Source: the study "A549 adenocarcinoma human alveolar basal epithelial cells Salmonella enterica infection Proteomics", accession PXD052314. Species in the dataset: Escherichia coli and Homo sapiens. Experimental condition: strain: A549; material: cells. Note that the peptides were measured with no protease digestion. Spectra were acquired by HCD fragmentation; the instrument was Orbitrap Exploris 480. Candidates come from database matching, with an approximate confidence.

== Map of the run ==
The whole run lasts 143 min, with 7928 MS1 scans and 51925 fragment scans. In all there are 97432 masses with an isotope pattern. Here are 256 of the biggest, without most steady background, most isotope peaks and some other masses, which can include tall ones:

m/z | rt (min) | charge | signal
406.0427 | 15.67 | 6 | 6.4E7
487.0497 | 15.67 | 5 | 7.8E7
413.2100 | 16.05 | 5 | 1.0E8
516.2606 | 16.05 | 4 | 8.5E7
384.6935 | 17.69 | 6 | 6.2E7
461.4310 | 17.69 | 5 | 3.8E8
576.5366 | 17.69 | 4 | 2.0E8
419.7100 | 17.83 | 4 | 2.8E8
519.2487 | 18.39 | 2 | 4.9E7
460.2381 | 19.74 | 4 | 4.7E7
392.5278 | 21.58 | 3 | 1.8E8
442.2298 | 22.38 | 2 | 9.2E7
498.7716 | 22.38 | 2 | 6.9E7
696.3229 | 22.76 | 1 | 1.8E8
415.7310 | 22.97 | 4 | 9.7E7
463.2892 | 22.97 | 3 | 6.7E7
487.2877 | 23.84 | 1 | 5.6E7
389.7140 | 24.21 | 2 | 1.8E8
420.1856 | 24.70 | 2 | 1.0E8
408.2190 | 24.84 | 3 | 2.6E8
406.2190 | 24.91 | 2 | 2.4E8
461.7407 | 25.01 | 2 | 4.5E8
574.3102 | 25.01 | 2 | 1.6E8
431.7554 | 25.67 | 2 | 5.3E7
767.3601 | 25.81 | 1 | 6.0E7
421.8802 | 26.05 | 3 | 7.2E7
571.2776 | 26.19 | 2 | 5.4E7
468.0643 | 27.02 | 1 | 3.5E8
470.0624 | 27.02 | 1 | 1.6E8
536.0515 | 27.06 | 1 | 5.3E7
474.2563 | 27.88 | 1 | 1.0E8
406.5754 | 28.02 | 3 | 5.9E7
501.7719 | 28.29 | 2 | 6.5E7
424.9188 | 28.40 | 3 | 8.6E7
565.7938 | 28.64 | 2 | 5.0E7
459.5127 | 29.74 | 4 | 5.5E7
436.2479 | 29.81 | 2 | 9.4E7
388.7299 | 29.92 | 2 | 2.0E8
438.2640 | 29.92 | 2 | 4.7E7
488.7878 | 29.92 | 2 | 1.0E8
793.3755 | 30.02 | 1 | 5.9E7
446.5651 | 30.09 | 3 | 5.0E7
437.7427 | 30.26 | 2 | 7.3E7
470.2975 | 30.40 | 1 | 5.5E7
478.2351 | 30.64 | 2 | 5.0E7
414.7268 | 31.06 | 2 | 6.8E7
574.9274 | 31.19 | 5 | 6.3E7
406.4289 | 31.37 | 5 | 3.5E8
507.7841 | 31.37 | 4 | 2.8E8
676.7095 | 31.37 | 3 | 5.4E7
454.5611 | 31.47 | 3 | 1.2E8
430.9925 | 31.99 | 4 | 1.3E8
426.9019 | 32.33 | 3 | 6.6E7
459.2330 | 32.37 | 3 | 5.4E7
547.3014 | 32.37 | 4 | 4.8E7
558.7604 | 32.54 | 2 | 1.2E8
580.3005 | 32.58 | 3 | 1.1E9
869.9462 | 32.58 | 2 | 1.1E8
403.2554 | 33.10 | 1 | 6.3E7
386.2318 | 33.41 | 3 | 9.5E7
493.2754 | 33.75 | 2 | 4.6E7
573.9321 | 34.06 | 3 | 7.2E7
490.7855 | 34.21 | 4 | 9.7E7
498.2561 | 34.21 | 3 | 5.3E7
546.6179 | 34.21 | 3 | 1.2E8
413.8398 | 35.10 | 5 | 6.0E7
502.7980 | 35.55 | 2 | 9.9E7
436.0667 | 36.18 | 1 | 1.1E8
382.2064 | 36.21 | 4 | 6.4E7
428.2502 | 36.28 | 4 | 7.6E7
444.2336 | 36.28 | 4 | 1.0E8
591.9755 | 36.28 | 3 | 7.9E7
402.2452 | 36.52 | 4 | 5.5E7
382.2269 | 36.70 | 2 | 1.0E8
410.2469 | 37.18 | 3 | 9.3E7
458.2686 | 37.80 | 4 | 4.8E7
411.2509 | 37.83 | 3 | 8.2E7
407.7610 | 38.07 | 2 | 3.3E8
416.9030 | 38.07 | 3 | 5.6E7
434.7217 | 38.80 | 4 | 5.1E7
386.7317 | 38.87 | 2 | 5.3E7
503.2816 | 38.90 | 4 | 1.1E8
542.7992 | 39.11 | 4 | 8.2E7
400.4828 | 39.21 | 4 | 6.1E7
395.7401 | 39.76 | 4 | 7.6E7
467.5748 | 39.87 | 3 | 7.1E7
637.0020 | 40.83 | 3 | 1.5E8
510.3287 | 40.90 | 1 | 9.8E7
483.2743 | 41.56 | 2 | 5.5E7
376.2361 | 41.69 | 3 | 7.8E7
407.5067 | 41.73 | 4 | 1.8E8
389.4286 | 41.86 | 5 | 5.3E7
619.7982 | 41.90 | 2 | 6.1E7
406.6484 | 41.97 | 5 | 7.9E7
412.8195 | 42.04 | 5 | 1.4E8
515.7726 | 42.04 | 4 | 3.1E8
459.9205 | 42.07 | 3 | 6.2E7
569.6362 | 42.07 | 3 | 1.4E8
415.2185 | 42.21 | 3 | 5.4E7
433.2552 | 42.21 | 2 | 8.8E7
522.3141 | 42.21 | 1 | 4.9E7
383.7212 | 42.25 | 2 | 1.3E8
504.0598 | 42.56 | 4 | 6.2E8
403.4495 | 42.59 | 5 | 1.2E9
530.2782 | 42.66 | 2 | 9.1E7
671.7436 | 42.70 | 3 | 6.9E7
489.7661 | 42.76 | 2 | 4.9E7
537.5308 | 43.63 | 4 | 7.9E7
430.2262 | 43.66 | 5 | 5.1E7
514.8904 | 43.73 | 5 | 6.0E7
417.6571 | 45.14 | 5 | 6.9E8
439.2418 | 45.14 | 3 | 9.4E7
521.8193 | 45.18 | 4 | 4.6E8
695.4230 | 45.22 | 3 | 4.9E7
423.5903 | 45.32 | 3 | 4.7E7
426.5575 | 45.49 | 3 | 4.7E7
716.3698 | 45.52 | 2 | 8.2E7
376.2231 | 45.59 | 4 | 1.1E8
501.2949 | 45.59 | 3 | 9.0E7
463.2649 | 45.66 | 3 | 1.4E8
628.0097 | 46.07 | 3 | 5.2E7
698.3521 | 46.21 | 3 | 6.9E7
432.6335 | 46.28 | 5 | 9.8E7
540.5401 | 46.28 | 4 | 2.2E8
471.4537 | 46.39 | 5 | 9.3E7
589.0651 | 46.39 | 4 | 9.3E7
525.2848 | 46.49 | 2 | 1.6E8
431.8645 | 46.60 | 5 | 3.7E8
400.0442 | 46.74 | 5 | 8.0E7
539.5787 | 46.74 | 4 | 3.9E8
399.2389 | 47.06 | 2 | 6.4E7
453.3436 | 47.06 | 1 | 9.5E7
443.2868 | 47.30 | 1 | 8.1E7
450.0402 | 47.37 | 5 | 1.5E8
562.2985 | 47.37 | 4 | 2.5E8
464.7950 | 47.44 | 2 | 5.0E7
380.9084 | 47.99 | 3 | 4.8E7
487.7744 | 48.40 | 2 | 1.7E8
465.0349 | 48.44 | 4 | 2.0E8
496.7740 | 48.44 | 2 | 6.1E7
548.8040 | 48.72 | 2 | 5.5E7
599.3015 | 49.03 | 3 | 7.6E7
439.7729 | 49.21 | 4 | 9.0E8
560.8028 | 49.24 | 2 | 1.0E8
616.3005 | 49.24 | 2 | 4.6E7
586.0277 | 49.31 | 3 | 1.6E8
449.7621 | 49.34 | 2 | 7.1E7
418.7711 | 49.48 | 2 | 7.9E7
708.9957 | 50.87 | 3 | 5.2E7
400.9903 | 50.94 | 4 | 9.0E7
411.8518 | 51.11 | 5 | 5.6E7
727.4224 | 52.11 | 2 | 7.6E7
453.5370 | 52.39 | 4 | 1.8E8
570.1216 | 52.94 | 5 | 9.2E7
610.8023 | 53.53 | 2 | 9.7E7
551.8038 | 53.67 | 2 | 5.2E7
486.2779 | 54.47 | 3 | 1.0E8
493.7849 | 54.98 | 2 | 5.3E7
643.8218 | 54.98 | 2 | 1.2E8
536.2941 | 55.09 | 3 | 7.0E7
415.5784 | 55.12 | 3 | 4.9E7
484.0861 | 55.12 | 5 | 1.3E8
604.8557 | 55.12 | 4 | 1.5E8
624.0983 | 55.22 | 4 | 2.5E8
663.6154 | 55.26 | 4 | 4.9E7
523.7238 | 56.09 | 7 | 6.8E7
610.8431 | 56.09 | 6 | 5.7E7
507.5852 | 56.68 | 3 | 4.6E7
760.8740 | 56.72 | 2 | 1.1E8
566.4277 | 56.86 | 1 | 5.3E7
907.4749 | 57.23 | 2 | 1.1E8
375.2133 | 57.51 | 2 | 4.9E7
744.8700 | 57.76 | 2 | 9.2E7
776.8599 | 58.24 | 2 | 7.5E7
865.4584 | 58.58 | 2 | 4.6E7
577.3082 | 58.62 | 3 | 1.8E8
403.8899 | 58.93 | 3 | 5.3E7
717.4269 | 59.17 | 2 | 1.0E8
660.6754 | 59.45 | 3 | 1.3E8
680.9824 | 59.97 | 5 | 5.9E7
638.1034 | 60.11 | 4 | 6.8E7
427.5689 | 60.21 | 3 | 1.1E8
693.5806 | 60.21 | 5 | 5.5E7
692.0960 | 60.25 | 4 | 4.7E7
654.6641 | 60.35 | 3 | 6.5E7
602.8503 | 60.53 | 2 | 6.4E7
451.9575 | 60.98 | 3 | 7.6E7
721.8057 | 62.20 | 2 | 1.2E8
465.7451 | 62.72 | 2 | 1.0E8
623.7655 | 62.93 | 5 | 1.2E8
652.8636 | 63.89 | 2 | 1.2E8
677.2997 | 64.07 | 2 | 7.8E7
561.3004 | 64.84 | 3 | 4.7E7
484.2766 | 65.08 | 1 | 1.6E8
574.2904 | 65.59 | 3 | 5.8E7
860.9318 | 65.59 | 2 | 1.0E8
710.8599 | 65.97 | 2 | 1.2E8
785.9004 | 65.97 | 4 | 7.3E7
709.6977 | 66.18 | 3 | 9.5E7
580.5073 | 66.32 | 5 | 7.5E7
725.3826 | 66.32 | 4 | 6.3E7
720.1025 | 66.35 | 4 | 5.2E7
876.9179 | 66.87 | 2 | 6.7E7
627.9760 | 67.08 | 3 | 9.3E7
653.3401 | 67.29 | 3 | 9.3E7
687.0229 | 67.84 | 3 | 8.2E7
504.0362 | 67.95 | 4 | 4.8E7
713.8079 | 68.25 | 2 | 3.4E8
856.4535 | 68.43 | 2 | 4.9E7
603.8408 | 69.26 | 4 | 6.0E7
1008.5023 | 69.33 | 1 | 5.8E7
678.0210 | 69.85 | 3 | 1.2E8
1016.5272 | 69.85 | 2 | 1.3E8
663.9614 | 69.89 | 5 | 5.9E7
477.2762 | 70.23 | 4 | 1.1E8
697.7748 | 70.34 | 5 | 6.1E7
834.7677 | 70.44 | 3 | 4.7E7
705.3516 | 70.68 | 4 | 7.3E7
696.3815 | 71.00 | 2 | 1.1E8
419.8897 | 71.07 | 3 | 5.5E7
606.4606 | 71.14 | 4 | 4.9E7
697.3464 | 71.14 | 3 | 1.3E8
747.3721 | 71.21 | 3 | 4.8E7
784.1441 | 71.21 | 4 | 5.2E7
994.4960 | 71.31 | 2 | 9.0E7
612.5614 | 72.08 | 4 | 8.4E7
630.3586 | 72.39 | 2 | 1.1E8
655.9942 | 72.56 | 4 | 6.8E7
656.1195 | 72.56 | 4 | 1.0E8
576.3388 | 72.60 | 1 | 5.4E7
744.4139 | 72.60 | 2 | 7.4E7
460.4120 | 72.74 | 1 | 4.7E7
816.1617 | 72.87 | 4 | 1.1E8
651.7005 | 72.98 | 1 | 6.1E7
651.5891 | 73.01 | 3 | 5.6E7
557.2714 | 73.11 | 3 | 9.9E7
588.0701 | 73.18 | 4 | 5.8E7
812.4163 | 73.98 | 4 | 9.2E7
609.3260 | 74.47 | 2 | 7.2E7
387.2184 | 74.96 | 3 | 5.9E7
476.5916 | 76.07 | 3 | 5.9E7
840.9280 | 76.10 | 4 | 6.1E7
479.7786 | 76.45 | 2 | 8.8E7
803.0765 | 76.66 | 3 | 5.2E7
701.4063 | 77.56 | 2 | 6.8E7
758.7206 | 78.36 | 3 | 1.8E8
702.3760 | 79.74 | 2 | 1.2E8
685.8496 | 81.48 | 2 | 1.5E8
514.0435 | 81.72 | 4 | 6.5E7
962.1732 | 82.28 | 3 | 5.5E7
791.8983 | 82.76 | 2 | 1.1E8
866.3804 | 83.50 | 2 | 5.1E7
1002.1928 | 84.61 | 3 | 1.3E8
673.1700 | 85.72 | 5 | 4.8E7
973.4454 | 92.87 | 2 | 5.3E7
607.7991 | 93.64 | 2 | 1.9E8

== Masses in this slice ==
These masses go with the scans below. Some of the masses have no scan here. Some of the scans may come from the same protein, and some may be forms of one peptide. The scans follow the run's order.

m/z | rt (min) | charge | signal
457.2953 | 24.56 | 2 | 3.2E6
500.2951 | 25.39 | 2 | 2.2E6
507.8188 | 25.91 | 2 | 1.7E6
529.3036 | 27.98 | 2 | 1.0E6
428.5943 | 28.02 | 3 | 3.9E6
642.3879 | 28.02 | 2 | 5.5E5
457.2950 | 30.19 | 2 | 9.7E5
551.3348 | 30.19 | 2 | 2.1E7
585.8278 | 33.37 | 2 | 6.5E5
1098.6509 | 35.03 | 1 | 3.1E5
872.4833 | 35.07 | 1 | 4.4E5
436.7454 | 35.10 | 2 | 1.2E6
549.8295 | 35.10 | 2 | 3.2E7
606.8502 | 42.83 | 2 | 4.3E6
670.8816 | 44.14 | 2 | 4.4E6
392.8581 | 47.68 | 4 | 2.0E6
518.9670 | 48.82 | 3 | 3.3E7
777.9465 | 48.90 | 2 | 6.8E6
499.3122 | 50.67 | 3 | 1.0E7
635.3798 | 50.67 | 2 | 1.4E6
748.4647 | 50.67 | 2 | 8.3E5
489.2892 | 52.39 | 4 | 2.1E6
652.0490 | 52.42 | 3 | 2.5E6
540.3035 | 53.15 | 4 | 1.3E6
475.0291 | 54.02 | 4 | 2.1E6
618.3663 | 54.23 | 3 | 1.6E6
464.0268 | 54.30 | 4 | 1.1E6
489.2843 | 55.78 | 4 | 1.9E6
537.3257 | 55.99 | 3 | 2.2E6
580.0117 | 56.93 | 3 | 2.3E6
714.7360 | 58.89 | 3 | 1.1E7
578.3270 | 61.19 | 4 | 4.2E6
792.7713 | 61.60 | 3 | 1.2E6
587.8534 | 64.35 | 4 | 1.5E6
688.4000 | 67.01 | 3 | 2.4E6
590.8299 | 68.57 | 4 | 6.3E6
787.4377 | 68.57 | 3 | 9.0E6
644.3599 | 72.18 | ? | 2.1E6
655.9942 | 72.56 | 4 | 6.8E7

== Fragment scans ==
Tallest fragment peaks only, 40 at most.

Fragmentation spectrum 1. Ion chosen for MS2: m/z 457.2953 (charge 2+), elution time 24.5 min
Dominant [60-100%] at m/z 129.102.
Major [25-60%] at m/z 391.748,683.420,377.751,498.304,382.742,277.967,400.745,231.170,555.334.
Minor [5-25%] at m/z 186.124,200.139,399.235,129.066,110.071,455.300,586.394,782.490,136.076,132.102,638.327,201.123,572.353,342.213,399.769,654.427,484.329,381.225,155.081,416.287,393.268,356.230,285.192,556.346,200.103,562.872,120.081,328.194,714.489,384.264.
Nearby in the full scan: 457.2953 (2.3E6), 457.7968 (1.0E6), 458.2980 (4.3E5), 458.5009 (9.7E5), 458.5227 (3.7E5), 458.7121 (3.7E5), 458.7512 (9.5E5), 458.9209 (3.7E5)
Candidate: GAAKAVGKVI
Confidence: tentative
Not ruled out: GAAKAVGKVL (tentative)
Leucine and isoleucine cannot be told apart here.
Labelled peaks (top candidate): b2 at 129.066, y1 at 132.102, int GK at 186.124, b3 at 200.103, int AK at 200.139, y2 at 231.170, int VGK at 285.192, b8++ at 342.213, int KAVG at 356.230, b5-H2O at 381.225, b9-H2O++ at 382.742, b9++ at 391.748, y8++ at 393.268, b5 at 399.235, y4 at 416.287, b6 at 498.304, y6 at 586.394, b8 at 683.420, y7 at 714.489, b9 at 782.490

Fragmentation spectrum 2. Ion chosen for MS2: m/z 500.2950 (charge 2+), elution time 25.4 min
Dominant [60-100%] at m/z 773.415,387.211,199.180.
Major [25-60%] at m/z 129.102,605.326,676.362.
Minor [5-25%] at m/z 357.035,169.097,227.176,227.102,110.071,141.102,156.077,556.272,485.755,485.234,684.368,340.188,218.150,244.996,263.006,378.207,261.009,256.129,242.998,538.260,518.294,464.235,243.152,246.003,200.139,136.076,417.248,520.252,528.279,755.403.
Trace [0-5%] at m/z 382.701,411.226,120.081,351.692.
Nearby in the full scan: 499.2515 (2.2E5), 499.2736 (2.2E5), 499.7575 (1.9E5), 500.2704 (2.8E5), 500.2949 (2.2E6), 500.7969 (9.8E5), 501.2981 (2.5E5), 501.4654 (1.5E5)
Candidate: IIPASTGAAKA
Confidence: firm
Not ruled out: nothing close
Labelled peaks: int PA-CO at 141.102, int PA at 169.097, a2 at 199.180, y2-H2O at 200.139, y2 at 218.150, b2 at 227.176, int PAS at 256.129, y9-H2O++ at 378.207, y9++ at 387.211, y5 at 417.248, int PASTGA at 485.234, y6 at 518.294, y7 at 605.326, y8 at 676.362, y9-H2O at 755.403, y9 at 773.415

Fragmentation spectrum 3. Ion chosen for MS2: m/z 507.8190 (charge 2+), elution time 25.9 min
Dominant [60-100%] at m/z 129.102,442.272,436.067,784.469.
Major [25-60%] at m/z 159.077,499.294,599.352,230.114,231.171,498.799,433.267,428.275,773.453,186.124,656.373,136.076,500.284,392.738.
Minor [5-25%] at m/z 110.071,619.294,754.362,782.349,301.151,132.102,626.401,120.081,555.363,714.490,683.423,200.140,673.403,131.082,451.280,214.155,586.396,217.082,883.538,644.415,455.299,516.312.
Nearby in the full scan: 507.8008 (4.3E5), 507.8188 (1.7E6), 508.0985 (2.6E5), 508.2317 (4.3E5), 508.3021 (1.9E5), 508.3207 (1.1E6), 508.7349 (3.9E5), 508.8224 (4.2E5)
Candidate: TGAAKAVGKVI
Confidence: tentative
Not ruled out: TGAAKAVGKVL (tentative)
Leucine and isoleucine cannot be told apart here.
Labelled peaks (top candidate): a2 at 131.082, y1 at 132.102, b2 at 159.077, int GK at 186.124, int AK at 200.140, b3 at 230.114, y2 at 231.171, b4 at 301.151, b9++ at 392.738, b10-H2O++ at 433.267, b10++ at 442.272, b6 at 500.284, y6 at 586.396, b7 at 599.352, b8 at 656.373, y7 at 714.490, b9 at 784.469, b10 at 883.538

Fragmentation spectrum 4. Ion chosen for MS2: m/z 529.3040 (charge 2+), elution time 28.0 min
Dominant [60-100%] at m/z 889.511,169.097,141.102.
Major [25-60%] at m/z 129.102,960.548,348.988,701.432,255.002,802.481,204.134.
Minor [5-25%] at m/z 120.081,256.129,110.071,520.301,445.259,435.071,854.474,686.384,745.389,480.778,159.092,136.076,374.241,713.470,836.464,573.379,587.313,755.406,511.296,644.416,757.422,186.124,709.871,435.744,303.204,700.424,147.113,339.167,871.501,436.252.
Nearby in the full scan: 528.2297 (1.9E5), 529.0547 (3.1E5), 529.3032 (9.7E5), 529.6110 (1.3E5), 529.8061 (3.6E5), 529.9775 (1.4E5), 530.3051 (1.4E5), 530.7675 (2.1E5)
Candidate: PASTGAAKAVGK
Confidence: firm
Not ruled out: nothing close
Labelled peaks: y1-H2O at 129.102, a2 at 141.102, y1 at 147.113, b2 at 169.097, y2-H2O at 186.124, y2 at 204.134, b3 at 256.129, y3 at 303.204, b4-H2O at 339.167, y4 at 374.241, y10-H2O++ at 436.252, y10++ at 445.259, y11++ at 480.778, precursor-H2O++ at 520.301, y7 at 644.416, y8 at 701.432, b9 at 755.406, y9 at 802.481, b10-H2O at 836.464, b10 at 854.474, y10-H2O at 871.501, y10 at 889.511, y11 at 960.548

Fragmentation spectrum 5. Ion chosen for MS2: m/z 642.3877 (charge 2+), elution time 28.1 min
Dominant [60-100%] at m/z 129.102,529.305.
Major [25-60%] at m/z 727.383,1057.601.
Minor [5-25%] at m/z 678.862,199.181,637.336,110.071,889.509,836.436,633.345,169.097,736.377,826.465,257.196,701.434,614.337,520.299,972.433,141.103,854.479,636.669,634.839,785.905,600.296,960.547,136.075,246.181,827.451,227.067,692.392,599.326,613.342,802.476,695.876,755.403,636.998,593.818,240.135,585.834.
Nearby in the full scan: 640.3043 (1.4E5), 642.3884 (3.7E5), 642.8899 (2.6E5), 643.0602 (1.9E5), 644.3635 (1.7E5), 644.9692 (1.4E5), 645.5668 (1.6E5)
Compared with scan 4, this peptide measures about 226.17 Da heavier. Recurring here: that scan's y8, y9, y10 and y11.
Candidate: IIPASTGAAKAVGK
Confidence: good
Not ruled out: nothing close
Labelled peaks: y1-H2O at 129.102, a2 at 199.181, y12-H2O++ at 520.299, y12++ at 529.305, y8 at 701.434, y9 at 802.476, y10 at 889.509, y11 at 960.547, y12 at 1057.601

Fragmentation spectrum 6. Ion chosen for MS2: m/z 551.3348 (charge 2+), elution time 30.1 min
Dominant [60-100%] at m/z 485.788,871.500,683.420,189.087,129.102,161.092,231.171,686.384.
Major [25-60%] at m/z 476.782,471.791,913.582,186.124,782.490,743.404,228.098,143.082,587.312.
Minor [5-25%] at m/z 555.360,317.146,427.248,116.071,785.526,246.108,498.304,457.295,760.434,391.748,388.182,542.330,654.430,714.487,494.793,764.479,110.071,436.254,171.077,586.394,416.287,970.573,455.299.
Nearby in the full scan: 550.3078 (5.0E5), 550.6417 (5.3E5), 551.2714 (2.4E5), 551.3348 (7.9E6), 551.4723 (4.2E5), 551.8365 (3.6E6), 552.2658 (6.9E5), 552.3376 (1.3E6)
Candidate: STGAAKAVGKVI
Confidence: tentative
Not ruled out: STGAAKAVGKVL (tentative)
Leucine and isoleucine cannot be told apart here.
Labelled peaks (top candidate): int AA at 143.082, a2 at 161.092, b2-H2O at 171.077, int GK at 186.124, b2 at 189.087, b3-H2O at 228.098, y2 at 231.171, b3 at 246.108, b4 at 317.146, b5 at 388.182, y4 at 416.287, b10-H2O++ at 427.248, b10++ at 436.254, y10++ at 457.295, b11-H2O++ at 476.782, b11++ at 485.788, precursor-H2O++ at 542.330, y6 at 586.394, b7 at 587.312, b8 at 686.384, y7 at 714.487, b9 at 743.404, y8 at 785.526, b10 at 871.500, y10 at 913.582, b11 at 970.573

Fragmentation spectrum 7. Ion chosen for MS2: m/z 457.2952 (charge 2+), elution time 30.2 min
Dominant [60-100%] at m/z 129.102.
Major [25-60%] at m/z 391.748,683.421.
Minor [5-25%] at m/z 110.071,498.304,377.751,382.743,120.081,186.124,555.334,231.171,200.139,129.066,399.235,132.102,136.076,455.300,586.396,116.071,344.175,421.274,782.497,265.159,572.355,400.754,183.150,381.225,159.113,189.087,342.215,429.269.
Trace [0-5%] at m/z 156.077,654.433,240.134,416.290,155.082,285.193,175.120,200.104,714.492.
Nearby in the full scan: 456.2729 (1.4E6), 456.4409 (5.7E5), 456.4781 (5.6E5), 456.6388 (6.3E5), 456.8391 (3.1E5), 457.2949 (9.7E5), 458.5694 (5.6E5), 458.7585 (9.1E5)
Candidate: GAAKAVGKVI
Confidence: tentative
Not ruled out: GAAKAVGKVL (tentative)
Leucine and isoleucine cannot be told apart here.
Labelled peaks (top candidate): b2 at 129.066, y1 at 132.102, int GK at 186.124, b3 at 200.104, int AK at 200.139, y2 at 231.171, int VGK at 285.193, b8++ at 342.215, b5-H2O at 381.225, b9-H2O++ at 382.743, b9++ at 391.748, b5 at 399.235, y4 at 416.290, b6 at 498.304, y6 at 586.396, b8 at 683.421, y7 at 714.492, b9 at 782.497

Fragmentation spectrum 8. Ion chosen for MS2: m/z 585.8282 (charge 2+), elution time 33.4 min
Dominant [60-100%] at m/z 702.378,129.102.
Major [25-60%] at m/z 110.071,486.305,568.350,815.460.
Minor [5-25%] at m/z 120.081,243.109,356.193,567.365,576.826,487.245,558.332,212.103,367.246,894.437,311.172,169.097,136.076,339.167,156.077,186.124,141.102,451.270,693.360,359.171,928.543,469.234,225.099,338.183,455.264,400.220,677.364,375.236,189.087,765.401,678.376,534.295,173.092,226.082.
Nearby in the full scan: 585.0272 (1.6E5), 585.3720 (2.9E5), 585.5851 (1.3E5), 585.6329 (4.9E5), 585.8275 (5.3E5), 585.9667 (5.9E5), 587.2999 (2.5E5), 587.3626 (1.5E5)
Candidate: QNIIPASTGAAK
Confidence: good
Not ruled out: nothing close
Labelled peaks: y1-H2O at 129.102, b2-H2O at 225.099, b2-NH3 at 226.082, b2 at 243.109, b3-H2O at 338.183, b3-NH3 at 339.167, b3 at 356.193, b4-H2O at 451.270, precursor-H2O++ at 576.826, y8 at 702.378, y9 at 815.460, y10 at 928.543

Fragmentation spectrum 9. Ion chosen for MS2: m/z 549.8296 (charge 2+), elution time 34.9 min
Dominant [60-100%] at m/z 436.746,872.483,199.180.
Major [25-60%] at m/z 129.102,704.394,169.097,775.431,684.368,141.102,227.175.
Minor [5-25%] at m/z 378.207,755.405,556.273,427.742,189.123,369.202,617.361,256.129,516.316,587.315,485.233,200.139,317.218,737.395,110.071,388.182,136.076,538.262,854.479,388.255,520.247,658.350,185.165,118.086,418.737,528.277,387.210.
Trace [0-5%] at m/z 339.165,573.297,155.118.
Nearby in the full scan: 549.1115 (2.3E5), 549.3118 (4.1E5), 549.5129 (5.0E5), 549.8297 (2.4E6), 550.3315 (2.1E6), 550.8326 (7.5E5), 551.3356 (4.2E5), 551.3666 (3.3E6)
Relative to scan 2, this peptide measures about 99.07 Da heavier. Recurring here: that scan's b2. Shifted by that mass: that scan's y2 to 317.218 (y3 here), y5 to 516.316 (y6 here), y6 to 617.361 (y7 here), y7 to 704.394 (y8 here), y8 to 775.431 (y9 here).
Candidate: IIPASTGAAKAV
Confidence: firm
Not ruled out: nothing close
Labelled peaks: y1 at 118.086, int PA-CO at 141.102, int PA at 169.097, y2 at 189.123, a2 at 199.180, int AK at 200.139, b2 at 227.175, int PAS at 256.129, y3 at 317.218, y4 at 388.255, y10-H2O++ at 427.742, y10++ at 436.746, int PASTGA at 485.233, y6 at 516.316, y7 at 617.361, y8 at 704.394, y9 at 775.431, y10-H2O at 854.479, y10 at 872.483

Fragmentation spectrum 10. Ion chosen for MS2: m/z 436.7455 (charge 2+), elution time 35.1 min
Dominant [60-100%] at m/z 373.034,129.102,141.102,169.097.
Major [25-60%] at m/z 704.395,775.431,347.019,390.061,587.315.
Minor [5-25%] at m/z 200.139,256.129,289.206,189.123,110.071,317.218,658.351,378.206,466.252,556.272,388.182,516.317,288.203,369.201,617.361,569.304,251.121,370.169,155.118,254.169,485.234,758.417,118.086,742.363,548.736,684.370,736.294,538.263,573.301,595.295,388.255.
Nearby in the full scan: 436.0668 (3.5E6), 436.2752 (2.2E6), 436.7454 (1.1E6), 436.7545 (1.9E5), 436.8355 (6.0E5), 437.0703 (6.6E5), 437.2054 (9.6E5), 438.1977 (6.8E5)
Against scan 4, this peptide measures about 185.12 Da lighter. Shared peaks include scan 4's b2 and b3. Shifted by that mass: scan 4's y3 to 118.086 (y1 here), y4 to 189.123 (y2 here), y8 to 516.317 (y6 here), y9 to 617.361 (y7 here), y10 to 704.395 (y8 here).
Candidate: PASTGAAKAV
Confidence: firm
Not ruled out: nothing close
Labelled peaks: y1 at 118.086, a2 at 141.102, b2 at 169.097, y2 at 189.123, int AK at 200.139, b3 at 256.129, y3 at 317.218, b9-H2O++ at 369.201, b9++ at 378.206, y4 at 388.255, b6 at 485.234, y6 at 516.317, b7-H2O at 538.263, b7 at 556.272, y7 at 617.361, b8 at 684.370, y8 at 704.395, y9 at 775.431

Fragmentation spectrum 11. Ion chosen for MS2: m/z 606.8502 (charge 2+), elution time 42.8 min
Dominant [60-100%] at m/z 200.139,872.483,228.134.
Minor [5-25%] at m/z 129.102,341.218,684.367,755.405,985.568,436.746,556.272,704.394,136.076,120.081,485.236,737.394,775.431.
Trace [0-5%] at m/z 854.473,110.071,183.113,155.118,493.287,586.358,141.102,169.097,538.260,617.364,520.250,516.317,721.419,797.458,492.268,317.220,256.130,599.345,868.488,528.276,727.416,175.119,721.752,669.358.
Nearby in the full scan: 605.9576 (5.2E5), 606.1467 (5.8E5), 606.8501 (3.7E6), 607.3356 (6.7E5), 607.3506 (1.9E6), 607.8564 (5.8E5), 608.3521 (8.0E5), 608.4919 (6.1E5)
Compared with scan 9, this peptide measures about 114.04 Da heavier. The peaks in common include that scan's y3, y6, y7, y8, y9, y10 and y10++. Shifted by that mass: scan 9's b2 to 341.218 (b3 here).
Candidate: NIIPASTGAAKAV
Confidence: firm
Not ruled out: nothing close
Labelled peaks: int PA-CO at 141.102, int PA at 169.097, a2 at 200.139, b2 at 228.134, int PAS at 256.130, y3 at 317.220, b3 at 341.218, y10++ at 436.746, int PASTGA at 485.236, y11++ at 493.287, y6 at 516.317, y7-H2O at 599.345, y7 at 617.364, y8 at 704.394, y9 at 775.431, y10-H2O at 854.473, y10 at 872.483, y11 at 985.568

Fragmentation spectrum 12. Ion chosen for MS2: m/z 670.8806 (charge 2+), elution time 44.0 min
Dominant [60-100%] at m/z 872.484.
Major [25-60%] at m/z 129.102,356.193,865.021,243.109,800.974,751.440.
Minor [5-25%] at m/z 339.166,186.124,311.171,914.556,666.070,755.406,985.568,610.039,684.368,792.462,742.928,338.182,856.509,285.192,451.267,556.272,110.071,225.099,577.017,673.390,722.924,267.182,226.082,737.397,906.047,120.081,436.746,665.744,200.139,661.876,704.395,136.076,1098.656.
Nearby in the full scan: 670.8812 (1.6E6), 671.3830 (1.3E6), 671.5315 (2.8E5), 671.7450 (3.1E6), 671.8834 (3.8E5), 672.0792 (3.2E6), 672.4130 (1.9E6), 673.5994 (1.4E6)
Relative to scan 11, the neutral mass is about 128.06 Da heavier. The peaks in common include scan 11's y8, y10, y10++ and y11. Shifted by that mass: that scan's b2 to 356.193 (b3 here).
Candidate: QNIIPASTGAAKAV
Confidence: good
Not ruled out: nothing close
Labelled peaks: b2-H2O at 225.099, b2-NH3 at 226.082, b2 at 243.109, b3-H2O at 338.182, b3-NH3 at 339.166, b3 at 356.193, y10++ at 436.746, b4-H2O at 451.267, precursor-H2O++ at 661.876, y8 at 704.395, y10 at 872.484, y11 at 985.568, y12 at 1098.656

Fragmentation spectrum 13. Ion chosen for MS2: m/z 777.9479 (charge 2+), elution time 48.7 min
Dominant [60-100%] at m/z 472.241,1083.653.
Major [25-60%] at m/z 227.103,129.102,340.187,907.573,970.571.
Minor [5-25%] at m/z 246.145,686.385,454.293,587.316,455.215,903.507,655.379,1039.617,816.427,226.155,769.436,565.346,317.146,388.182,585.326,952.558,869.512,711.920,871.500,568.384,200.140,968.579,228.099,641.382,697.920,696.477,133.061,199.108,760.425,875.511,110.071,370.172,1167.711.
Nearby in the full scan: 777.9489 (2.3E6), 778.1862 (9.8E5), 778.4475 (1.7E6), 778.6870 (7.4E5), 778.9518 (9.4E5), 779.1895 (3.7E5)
Candidate: STGAAKAVGKVIPELN
Confidence: tentative
Not ruled out: STGAAKAVGKVLPELN (tentative)
Leucine and isoleucine cannot be told apart here.
Labelled peaks (top candidate): y1 at 133.061, int PE-CO at 199.108, int AK at 200.140, int PE at 227.103, b3-H2O at 228.099, y2 at 246.145, b4 at 317.146, int IPE at 340.187, b5-H2O at 370.172, b5 at 388.182, y4-NH3 at 455.215, y4 at 472.241, y5 at 585.326, b7 at 587.316, b14++ at 655.379, b8 at 686.385, b15++ at 711.920, precursor-NH3++ at 769.436, y8 at 869.512, b10 at 871.500, b11-H2O at 952.558, y9 at 968.579, b11 at 970.571, y10 at 1039.617, b12 at 1083.653, y11 at 1167.711

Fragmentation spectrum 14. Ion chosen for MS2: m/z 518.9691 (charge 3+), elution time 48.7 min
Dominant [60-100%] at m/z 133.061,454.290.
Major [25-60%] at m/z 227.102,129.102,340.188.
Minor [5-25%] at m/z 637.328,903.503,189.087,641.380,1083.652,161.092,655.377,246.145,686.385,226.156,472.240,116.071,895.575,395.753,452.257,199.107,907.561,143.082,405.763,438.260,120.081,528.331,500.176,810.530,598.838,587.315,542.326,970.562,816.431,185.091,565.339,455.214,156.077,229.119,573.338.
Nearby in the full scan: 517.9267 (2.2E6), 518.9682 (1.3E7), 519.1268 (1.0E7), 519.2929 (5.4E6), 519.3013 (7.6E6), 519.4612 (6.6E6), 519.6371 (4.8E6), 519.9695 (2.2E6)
Candidate: STGAAKAVGKVIPELN
Confidence: tentative
Not ruled out: STGAAKAVGKVLPELN (tentative)
Leucine and isoleucine cannot be told apart here.
Labelled peaks (top candidate): y1 at 133.061, a2 at 161.092, b2 at 189.087, y2-NH3 at 229.119, y2 at 246.145, int IPE at 340.188, y4-NH3 at 455.214, y4 at 472.240, b12++ at 542.326, b7 at 587.315, b14++ at 655.377, b8 at 686.385, b11 at 970.562, b12 at 1083.652

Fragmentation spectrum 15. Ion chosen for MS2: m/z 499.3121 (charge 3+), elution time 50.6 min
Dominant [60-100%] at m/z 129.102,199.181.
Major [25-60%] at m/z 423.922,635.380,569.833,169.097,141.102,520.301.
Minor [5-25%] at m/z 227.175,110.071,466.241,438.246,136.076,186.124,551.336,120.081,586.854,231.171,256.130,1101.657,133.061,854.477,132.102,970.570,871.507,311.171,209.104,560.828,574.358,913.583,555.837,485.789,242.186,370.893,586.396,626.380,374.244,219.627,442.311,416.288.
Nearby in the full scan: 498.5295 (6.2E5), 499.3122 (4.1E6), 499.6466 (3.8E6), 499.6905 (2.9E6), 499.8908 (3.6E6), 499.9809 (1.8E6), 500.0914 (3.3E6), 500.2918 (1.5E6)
Compared with scan 5, this peptide measures about 212.15 Da heavier. Moved by the same mass, divided by the ion's charge: that scan's y8 to 913.583 (y10 here), y10 to 1101.657 (y12 here), y12++ to 635.380 (y14++ here).
Candidate: IIPASTGAAKAVGKVI
Confidence: firm
Not ruled out: nothing close
Labelled peaks: y1 at 132.102, a2 at 199.181, b2 at 227.175, y2 at 231.171, int PAS at 256.130, y4 at 416.288, y14+++ at 423.922, y12++ at 551.336, y6 at 586.396, y13++ at 586.854, y14-H2O++ at 626.380, y14++ at 635.380, y10 at 913.583, y12 at 1101.657

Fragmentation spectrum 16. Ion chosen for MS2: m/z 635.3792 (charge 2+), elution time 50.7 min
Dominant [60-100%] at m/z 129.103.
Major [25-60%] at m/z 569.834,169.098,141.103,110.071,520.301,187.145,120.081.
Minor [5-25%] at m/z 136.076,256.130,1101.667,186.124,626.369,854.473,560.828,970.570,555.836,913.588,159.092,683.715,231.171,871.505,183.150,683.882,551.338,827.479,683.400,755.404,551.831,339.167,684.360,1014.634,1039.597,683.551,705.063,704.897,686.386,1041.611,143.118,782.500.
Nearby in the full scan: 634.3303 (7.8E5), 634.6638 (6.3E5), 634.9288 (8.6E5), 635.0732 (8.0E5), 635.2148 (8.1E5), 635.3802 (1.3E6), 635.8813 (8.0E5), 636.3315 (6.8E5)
Against scan 4, the neutral mass is about 212.15 Da heavier. Shared peaks include scan 4's b2, b3, b9 and b10. Moved by the same mass, divided by the ion's charge: scan 4's y8 to 913.588 (y10 here), y9 to 1014.634 (y11 here), y10 to 1101.667 (y12 here), y10++ to 551.338 (y12++ here).
Candidate: PASTGAAKAVGKVI
Confidence: firm
Not ruled out: nothing close
Labelled peaks: a2 at 141.103, b2 at 169.098, int GK at 186.124, y2 at 231.171, b3 at 256.130, b4-H2O at 339.167, b12++ at 520.301, y12++ at 551.338, b13-H2O++ at 560.828, b13++ at 569.834, precursor-H2O++ at 626.369, b9 at 755.404, b10 at 854.473, y10 at 913.588, y11 at 1014.634, b12 at 1039.597, y12 at 1101.667

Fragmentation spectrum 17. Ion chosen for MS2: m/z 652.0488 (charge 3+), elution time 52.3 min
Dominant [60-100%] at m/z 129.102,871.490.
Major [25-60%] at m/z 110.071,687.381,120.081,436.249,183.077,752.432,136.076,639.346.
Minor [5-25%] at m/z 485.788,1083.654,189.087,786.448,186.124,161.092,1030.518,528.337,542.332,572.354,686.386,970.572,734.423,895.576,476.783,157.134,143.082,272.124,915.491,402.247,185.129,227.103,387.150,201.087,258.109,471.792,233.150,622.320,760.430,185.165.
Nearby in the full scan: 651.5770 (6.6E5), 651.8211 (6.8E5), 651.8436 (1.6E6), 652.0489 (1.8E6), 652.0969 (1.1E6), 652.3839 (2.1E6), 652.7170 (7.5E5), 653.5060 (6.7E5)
Candidate: STGAAKAVGKVIPELNGKLT
Confidence: tentative
Not ruled out: STGAAKAVGKVLPELNGKLT (tentative)
Leucine and isoleucine cannot be told apart here.
Labelled peaks (top candidate): a2 at 161.092, b2 at 189.087, y2 at 233.150, b10++ at 436.249, b11-H2O++ at 476.783, b11++ at 485.788, b12++ at 542.332, int PELNGK at 639.346, b8 at 686.386, b16-NH3++ at 760.430, b11 at 970.572, b12 at 1083.654

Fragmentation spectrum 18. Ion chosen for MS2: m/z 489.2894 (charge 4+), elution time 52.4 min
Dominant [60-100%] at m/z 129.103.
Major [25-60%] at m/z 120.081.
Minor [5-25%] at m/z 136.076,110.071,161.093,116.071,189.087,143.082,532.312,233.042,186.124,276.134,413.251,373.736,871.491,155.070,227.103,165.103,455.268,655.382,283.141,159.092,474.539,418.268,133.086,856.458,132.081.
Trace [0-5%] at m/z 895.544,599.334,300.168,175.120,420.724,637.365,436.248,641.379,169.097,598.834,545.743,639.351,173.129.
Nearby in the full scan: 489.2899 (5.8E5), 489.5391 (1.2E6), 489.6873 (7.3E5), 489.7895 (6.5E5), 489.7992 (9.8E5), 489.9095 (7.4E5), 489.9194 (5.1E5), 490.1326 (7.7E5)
Candidate: STGAAKAVGKVIPELNGKLT
Confidence: tentative
Not ruled out: STGAAKAVGKVLPELNGKLT (tentative)
Leucine and isoleucine cannot be told apart here.
Labelled peaks (top candidate): a2 at 161.093, b2 at 189.087, y4 at 418.268, b10++ at 436.248, y5 at 532.312, b14++ at 655.382, b10 at 871.491

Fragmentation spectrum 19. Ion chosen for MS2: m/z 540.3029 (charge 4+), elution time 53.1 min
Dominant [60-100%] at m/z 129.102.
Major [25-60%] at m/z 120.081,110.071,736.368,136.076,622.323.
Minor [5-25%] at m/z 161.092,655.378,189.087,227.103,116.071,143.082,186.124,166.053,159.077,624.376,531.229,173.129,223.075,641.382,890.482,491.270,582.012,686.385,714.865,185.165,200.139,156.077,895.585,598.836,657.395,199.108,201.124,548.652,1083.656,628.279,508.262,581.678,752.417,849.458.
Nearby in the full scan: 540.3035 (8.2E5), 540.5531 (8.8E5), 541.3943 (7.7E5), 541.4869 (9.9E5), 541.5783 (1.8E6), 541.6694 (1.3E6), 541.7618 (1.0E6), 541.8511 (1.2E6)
Candidate: STGAAKAVGKVIPELNGKLTGM[Oxidation]
Confidence: tentative
Not ruled out: STGAAKAVGKVLPELNGKLTGM[Oxidation] (tentative)
Leucine and isoleucine cannot be told apart here.
Labelled peaks (top candidate): y2-CH4SO at 159.077, a2 at 161.092, y1 at 166.053, b2 at 189.087, y2 at 223.075, y6 at 622.323, b14++ at 655.378, b8 at 686.385, y7 at 736.368, y8 at 849.458, b12 at 1083.656

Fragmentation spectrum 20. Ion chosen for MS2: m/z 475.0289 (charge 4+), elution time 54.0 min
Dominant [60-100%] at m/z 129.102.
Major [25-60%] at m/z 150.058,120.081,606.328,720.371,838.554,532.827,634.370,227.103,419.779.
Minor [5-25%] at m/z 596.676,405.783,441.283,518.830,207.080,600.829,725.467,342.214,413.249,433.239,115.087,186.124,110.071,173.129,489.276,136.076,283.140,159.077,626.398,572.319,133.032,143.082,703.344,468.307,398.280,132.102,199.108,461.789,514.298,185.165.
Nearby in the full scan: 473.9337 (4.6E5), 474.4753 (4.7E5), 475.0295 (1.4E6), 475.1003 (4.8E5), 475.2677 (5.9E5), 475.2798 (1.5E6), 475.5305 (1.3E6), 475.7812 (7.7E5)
Candidate: AAKAVGKVIPELNGKLTGM
Confidence: tentative
Not ruled out: AAKAVGKVLPELNGKLTGM (tentative)
Leucine and isoleucine cannot be told apart here.
Labelled peaks (top candidate): a2 at 115.087, b2 at 143.082, y1 at 150.058, int TG at 159.077, int GK at 186.124, int PE-CO at 199.108, y2 at 207.080, int PE at 227.103, b4 at 342.214, int LNGK at 413.249, b9++ at 419.779, b5 at 441.283, b10++ at 468.307, b11++ at 532.827, y6 at 606.328, b7 at 626.398, y7-NH3 at 703.344, y7 at 720.371, b8 at 725.467, b9 at 838.554

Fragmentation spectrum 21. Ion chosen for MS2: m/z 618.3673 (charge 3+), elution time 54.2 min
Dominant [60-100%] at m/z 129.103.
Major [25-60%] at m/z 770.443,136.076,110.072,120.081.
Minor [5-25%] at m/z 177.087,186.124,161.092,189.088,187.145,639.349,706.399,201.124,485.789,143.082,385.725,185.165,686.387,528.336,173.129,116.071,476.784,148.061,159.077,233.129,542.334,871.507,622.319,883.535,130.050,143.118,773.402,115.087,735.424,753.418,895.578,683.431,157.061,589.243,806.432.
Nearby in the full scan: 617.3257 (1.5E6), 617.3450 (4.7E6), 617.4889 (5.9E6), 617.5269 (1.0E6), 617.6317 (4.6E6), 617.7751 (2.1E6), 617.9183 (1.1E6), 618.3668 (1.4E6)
Candidate: STGAAKAVGKVIPELNGKL
Confidence: tentative
Not ruled out: STGAAKAVGKVLPELNGKL (tentative)
Leucine and isoleucine cannot be told apart here.
Labelled peaks (top candidate): a2 at 161.092, b2 at 189.088, y7++ at 385.725, b11-H2O++ at 476.784, b11++ at 485.789, b12++ at 542.334, int PELNGK at 639.349, b8 at 686.387, y7-NH3 at 753.418, y7 at 770.443, b10 at 871.507, y8 at 883.535

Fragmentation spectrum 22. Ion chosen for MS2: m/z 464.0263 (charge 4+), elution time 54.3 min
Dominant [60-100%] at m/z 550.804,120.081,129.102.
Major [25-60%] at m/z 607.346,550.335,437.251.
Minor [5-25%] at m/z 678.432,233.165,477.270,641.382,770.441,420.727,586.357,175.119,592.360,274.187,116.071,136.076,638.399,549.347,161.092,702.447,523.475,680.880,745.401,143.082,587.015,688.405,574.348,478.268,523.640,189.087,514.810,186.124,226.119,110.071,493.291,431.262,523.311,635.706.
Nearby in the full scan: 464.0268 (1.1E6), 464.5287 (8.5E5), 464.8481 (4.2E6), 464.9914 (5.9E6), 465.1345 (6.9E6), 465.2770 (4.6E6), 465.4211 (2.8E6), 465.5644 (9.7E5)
Candidate: STGAAKAVGKVIPELNGKL
Confidence: speculative
Not ruled out: STGAAKAVGKVLPELNGKL (speculative)
Leucine and isoleucine cannot be told apart here.
Labelled peaks (top candidate): a2 at 161.092, b2 at 189.087, y4 at 431.262, b14+++ at 437.251, b11-NH3++ at 477.270, y7 at 770.441

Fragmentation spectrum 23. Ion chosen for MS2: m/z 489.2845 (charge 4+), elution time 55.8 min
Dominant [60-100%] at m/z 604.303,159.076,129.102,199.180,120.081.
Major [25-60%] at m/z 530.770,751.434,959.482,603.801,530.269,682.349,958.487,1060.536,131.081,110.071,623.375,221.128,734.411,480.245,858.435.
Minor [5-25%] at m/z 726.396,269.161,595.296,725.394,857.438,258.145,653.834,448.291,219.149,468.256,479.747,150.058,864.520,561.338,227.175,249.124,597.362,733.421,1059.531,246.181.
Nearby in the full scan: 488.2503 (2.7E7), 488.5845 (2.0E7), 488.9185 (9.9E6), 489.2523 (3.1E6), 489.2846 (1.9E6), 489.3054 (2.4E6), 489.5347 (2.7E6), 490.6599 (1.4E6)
Candidate: GAAKAVGKVIPELNGKLTGM
Confidence: speculative
Not ruled out: GAAKAVGKVLPELNGKLTGM (speculative)
Leucine and isoleucine cannot be told apart here.
Labelled peaks (top candidate): y1 at 150.058, b7-H2O++ at 269.161, b10++ at 448.291, b12++ at 561.338

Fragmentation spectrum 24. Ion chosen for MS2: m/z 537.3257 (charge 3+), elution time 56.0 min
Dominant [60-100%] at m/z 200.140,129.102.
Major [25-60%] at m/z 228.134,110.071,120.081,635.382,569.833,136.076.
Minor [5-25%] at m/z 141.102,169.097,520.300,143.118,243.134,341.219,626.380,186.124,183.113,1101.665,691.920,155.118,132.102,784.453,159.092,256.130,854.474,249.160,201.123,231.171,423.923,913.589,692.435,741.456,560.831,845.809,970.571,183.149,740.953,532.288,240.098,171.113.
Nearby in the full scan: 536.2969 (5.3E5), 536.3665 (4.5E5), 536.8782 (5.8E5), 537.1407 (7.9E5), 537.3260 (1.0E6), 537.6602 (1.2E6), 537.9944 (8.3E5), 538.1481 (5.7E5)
Relative to scan 15, this peptide measures about 114.04 Da heavier. Shared peaks include that scan's y1, y2, y10, y12, y14++ and y14+++. Shifted by that mass: that scan's b2 to 341.219 (b3 here).
Candidate: NIIPASTGAAKAVGKVI
Confidence: good
Not ruled out: nothing close
Labelled peaks: y1 at 132.102, a2 at 200.140, b2 at 228.134, y2 at 231.171, int PAS at 256.130, b3 at 341.219, y14+++ at 423.923, y14-H2O++ at 626.380, y14++ at 635.382, y15++ at 691.920, y10 at 913.589, y12 at 1101.665

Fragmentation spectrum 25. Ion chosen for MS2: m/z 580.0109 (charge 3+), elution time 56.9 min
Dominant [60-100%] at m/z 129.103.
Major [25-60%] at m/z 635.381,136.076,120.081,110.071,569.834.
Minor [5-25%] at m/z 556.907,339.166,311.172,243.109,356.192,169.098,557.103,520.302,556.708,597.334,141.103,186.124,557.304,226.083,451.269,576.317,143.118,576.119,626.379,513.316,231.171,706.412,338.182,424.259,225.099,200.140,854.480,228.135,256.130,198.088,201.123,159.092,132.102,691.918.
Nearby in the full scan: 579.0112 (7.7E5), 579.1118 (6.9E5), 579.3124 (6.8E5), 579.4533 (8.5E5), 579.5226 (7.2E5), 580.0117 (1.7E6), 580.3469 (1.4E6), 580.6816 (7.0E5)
Against scan 24, the neutral mass is about 128.06 Da heavier. Shared peaks include scan 24's y1, y2, y14++ and y15++. Shifted by that mass: scan 24's b2 to 356.192 (b3 here).
Candidate: QNIIPASTGAAKAVGKVI
Confidence: good
Not ruled out: nothing close
Labelled peaks: y1 at 132.102, b2-H2O at 225.099, b2-NH3 at 226.083, int AVG at 228.135, y2 at 231.171, b2 at 243.109, int PAS at 256.130, b3-H2O at 338.182, b3-NH3 at 339.166, b3 at 356.192, b4-H2O at 451.269, y14-H2O++ at 626.379, y14++ at 635.381, y15++ at 691.918

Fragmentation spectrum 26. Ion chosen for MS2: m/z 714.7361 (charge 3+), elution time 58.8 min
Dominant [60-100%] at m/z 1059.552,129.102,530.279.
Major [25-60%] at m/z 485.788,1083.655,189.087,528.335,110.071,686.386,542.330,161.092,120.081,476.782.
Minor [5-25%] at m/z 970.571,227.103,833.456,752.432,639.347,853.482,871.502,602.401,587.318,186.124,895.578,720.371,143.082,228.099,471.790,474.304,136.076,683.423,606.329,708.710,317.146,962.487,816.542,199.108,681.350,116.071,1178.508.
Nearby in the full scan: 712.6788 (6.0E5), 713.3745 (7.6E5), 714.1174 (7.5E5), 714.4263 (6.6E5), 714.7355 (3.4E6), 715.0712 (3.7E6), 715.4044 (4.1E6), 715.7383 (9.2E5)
Candidate: STGAAKAVGKVIPELNGKLTGM
Confidence: tentative
Not ruled out: STGAAKAVGKVLPELNGKLTGM (tentative)
Leucine and isoleucine cannot be told apart here.
Labelled peaks (top candidate): int AA at 143.082, a2 at 161.092, int GK at 186.124, b2 at 189.087, int PE-CO at 199.108, int PE at 227.103, b3-H2O at 228.099, b4 at 317.146, b11-H2O++ at 476.782, b11++ at 485.788, y10++ at 530.279, b12++ at 542.330, b7 at 587.318, y6 at 606.329, int PELNGK at 639.347, b8 at 686.386, y7 at 720.371, y8 at 833.456, b10 at 871.502, b11 at 970.571, y10 at 1059.552, b12 at 1083.655

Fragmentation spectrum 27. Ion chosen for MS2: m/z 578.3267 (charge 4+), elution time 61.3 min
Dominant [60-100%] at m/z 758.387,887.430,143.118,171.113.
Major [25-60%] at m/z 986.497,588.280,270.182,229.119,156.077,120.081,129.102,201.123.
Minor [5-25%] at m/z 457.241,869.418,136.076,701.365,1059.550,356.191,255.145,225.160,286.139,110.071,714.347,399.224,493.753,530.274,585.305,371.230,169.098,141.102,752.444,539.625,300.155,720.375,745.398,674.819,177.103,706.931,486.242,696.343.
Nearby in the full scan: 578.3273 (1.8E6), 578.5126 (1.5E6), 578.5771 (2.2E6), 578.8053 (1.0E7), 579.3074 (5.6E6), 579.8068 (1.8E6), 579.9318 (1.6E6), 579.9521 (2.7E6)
Candidate: PASTGAAKAVGKVIPELNGKLTGM
Confidence: tentative
Not ruled out: nothing close
Labelled peaks: a2 at 141.102, b2 at 169.098, y10++ at 530.274, y7 at 720.375, y10 at 1059.550
Further peaks fit a co-eluting peptide: GIVEGLMTTVH [z=2] - y1 at 156.077, b2 at 171.113, y2 at 255.145, b3 at 270.182, y3 at 356.191, b4 at 399.224, y4 at 457.241, y5 at 588.280, y6 at 701.365, y7 at 758.387, y8 at 887.430, y9 at 986.497

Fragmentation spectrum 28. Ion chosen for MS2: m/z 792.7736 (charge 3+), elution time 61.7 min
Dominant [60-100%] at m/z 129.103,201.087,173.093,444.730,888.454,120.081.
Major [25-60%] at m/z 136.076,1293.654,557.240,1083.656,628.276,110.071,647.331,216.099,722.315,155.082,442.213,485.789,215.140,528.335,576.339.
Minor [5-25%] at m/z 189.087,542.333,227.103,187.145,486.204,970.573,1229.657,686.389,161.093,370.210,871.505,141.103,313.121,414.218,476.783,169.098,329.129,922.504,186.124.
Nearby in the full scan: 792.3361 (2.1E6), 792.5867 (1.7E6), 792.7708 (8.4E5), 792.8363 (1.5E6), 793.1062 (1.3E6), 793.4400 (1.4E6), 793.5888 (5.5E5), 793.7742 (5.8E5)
Candidate: STGAAKAVGKVIPELNGKLTGM[Oxidation]AF
Confidence: speculative
Not ruled out: STGAAKAVGKVLPELNGKLTGM[Oxidation]AF (speculative)
Leucine and isoleucine cannot be told apart here.
Labelled peaks (top candidate): imm(F) at 120.081, a2 at 161.093, b2 at 189.087, b11-H2O++ at 476.783, b11++ at 485.789, b12++ at 542.333, y12++ at 647.331, b8 at 686.389, b10 at 871.505, y18-NH3++ at 922.504, b11 at 970.573, b12 at 1083.656, y12-CH4SO at 1229.657, y12 at 1293.654

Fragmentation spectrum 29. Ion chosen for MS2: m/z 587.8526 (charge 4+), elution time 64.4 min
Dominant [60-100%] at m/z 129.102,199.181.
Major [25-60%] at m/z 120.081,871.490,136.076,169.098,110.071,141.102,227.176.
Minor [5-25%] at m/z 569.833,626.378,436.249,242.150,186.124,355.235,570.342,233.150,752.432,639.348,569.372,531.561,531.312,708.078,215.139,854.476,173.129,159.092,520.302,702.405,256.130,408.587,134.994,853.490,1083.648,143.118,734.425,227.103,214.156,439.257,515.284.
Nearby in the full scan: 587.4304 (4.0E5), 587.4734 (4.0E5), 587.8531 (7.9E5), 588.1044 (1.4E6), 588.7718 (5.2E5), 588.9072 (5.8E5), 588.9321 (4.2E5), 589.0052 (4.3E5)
Compared with scan 15, the neutral mass is about 852.47 Da heavier. Shared peaks include scan 15's b2. Moved by the same mass, divided by the ion's charge: scan 15's y2 to 1083.648 (y10 here), y14+++ to 708.078 (y22+++ here).
Candidate: IIPASTGAAKAVGKVIPELNGKLT
Confidence: tentative
Not ruled out: nothing close
Labelled peaks: a2 at 199.181, y2-H2O at 215.139, b2 at 227.176, y2 at 233.150, int PAS at 256.130, y8++ at 436.249, int VIPE at 439.257, y5-NH3 at 515.284, y22++++ at 531.312, y22++++ iso1 at 531.561, int PELNGK at 639.348, y22+++ at 708.078, y8 at 871.490, y10 at 1083.648

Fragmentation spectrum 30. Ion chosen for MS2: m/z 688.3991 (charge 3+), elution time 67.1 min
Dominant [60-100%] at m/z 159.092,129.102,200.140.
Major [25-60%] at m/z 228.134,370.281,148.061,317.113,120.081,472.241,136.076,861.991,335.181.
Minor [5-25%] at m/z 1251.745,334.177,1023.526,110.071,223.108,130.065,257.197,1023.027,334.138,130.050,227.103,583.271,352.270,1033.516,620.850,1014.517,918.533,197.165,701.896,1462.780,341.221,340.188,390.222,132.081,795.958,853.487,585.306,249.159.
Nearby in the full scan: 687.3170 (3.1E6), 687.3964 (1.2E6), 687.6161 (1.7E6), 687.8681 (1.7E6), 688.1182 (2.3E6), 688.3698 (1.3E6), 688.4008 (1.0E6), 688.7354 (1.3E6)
Compared with scan 24, this peptide measures about 453.22 Da heavier. Recurring here: that scan's b2 and b3. Shifted by that mass, divided by the ion's charge: that scan's y14++ to 861.991 (y18++ here), y15++ to 918.533 (y19++ here).
Candidate: NIIPASTGAAKAVGKVIPELN
Confidence: tentative
Not ruled out: nothing close
Labelled peaks: a2 at 200.140, b2 at 228.134, int IPE at 340.188, b3 at 341.221, y4 at 472.241, y18++ at 861.991, y19++ at 918.533

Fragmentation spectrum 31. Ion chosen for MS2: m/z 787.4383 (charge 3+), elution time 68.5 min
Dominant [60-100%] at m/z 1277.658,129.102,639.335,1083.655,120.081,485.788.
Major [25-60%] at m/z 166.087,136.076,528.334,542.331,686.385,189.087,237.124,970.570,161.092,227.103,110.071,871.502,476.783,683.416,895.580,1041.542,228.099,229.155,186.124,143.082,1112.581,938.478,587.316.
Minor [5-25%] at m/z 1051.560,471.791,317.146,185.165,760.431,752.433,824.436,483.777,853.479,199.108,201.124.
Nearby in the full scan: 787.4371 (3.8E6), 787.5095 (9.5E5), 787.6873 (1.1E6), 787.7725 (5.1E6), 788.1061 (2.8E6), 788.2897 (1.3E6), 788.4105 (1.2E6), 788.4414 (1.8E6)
Candidate: STGAAKAVGKVIPELNGKLTGMAF
Confidence: tentative
Not ruled out: STGAAKAVGKVLPELNGKLTGMAF (tentative)
Leucine and isoleucine cannot be told apart here.
Labelled peaks (top candidate): imm(F) at 120.081, int AA at 143.082, a2 at 161.092, y1 at 166.087, int GK at 186.124, b2 at 189.087, int PE-CO at 199.108, int PE at 227.103, b3-H2O at 228.099, y2 at 237.124, b4 at 317.146, b11-H2O++ at 476.783, b11++ at 485.788, b12++ at 542.331, b7 at 587.316, y12++ at 639.335, b8 at 686.385, b16-NH3++ at 760.431, y8 at 824.436, b10 at 871.502, y9 at 938.478, b11 at 970.570, y10 at 1051.560, b12 at 1083.655, y12 at 1277.658

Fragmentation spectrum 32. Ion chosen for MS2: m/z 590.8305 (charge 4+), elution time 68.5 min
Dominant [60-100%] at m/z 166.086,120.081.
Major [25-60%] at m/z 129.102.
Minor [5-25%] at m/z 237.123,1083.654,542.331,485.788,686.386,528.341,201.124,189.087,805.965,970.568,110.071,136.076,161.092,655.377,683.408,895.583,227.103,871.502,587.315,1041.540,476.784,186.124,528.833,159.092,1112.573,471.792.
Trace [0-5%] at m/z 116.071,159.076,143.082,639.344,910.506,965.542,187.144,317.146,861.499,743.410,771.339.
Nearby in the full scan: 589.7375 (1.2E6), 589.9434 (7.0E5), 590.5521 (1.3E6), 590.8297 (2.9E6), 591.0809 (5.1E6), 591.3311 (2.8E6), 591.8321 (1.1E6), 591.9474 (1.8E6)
Candidate: STGAAKAVGKVIPELNGKLTGMAF
Confidence: tentative
Not ruled out: STGAAKAVGKVLPELNGKLTGMAF (tentative)
Leucine and isoleucine cannot be told apart here.
Labelled peaks (top candidate): imm(F) at 120.081, int AA at 143.082, int TG at 159.076, a2 at 161.092, y1 at 166.086, int GK at 186.124, b2 at 189.087, int PE at 227.103, y2 at 237.123, b4 at 317.146, b11-H2O++ at 476.784, b11++ at 485.788, b12++ at 542.331, b7 at 587.315, int PELNGK at 639.344, b14++ at 655.377, b8 at 686.386, b9 at 743.410, b18++ at 861.499, b10 at 871.502, b11 at 970.568, b12 at 1083.654

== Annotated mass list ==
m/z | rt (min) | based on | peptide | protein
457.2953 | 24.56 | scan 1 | GAAKAVGKVI (I or L uncertain) | GAPDH (or a close relative)
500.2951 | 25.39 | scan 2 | IIPASTGAAKA | GAPDH (or a close relative)
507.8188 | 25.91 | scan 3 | TGAAKAVGKVI (I or L uncertain) | GAPDH (or a close relative)
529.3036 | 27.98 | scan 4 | PASTGAAKAVGK | GAPDH
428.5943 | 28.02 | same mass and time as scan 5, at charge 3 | IIPASTGAAKAVGK | GAPDH
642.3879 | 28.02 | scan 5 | IIPASTGAAKAVGK | GAPDH
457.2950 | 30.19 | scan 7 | GAAKAVGKVI (I or L uncertain) | GAPDH (or a close relative)
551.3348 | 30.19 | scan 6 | STGAAKAVGKVI (I or L uncertain) | GAPDH (or a close relative)
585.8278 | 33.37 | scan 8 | QNIIPASTGAAK | GAPDH (or a close relative)
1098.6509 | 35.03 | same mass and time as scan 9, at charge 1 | IIPASTGAAKAV | GAPDH (or a close relative)
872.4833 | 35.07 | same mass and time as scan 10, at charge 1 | PASTGAAKAV | GAPDH (or a close relative)
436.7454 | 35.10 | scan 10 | PASTGAAKAV | GAPDH (or a close relative)
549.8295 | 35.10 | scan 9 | IIPASTGAAKAV | GAPDH (or a close relative)
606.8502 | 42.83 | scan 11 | NIIPASTGAAKAV | GAPDH (or a close relative)
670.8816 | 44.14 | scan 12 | QNIIPASTGAAKAV | GAPDH (or a close relative)
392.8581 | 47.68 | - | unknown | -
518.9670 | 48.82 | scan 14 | STGAAKAVGKVIPELN (I or L uncertain) | GAPDH (or a close relative)
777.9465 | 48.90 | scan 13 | STGAAKAVGKVIPELN (I or L uncertain) | GAPDH (or a close relative)
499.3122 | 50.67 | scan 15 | IIPASTGAAKAVGKVI | GAPDH
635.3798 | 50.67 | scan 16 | PASTGAAKAVGKVI | GAPDH
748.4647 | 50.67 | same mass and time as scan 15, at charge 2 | IIPASTGAAKAVGKVI | GAPDH
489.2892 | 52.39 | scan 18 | STGAAKAVGKVIPELNGKLT (I or L uncertain) | GAPDH (or a close relative)
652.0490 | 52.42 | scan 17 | STGAAKAVGKVIPELNGKLT (I or L uncertain) | GAPDH (or a close relative)
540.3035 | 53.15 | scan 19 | STGAAKAVGKVIPELNGKLTGM[Oxidation] (I or L uncertain) | GAPDH (or a close relative)
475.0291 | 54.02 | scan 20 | AAKAVGKVIPELNGKLTGM (I or L uncertain) | GAPDH (or a close relative)
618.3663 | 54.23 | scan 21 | STGAAKAVGKVIPELNGKL (I or L uncertain) | GAPDH (or a close relative)
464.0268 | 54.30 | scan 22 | STGAAKAVGKVIPELNGKL (only a guess) | GAPDH (or a close relative), if the peptide is right
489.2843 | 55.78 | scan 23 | GAAKAVGKVIPELNGKLTGM (only a guess) | GAPDH (or a close relative), if the peptide is right
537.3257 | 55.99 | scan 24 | NIIPASTGAAKAVGKVI | GAPDH
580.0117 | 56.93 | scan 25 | QNIIPASTGAAKAVGKVI | GAPDH
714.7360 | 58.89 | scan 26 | STGAAKAVGKVIPELNGKLTGM (I or L uncertain) | GAPDH (or a close relative)
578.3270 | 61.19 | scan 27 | PASTGAAKAVGKVIPELNGKLTGM (uncertain) | GAPDH, if the peptide is right
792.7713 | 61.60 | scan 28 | STGAAKAVGKVIPELNGKLTGM[Oxidation]AF (only a guess) | GAPDH (or a close relative), if the peptide is right
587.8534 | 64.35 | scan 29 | IIPASTGAAKAVGKVIPELNGKLT (uncertain) | GAPDH, if the peptide is right
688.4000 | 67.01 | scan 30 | NIIPASTGAAKAVGKVIPELN (uncertain) | GAPDH, if the peptide is right
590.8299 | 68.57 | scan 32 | STGAAKAVGKVIPELNGKLTGMAF (I or L uncertain) | GAPDH (or a close relative)
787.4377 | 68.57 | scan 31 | STGAAKAVGKVIPELNGKLTGMAF (I or L uncertain) | GAPDH (or a close relative)
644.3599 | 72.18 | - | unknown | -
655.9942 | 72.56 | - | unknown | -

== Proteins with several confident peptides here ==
- Scans 1, 2, 3, 4, 5, 6, 7, 8, 9, 10, 11, 12, 13, 14, 15, 16, 17, 18, 19, 20, 21, 24, 25, 26, 31 and 32: 21 peptides of Glyceraldehyde-3-phosphate dehydrogenase (GAPDH, P04406). These scans cover residues 204-233 of its 335 residues. 15 of the peptides could also come from a close relative. Scans 22, 23, 27, 28, 29 and 30 may belong here too.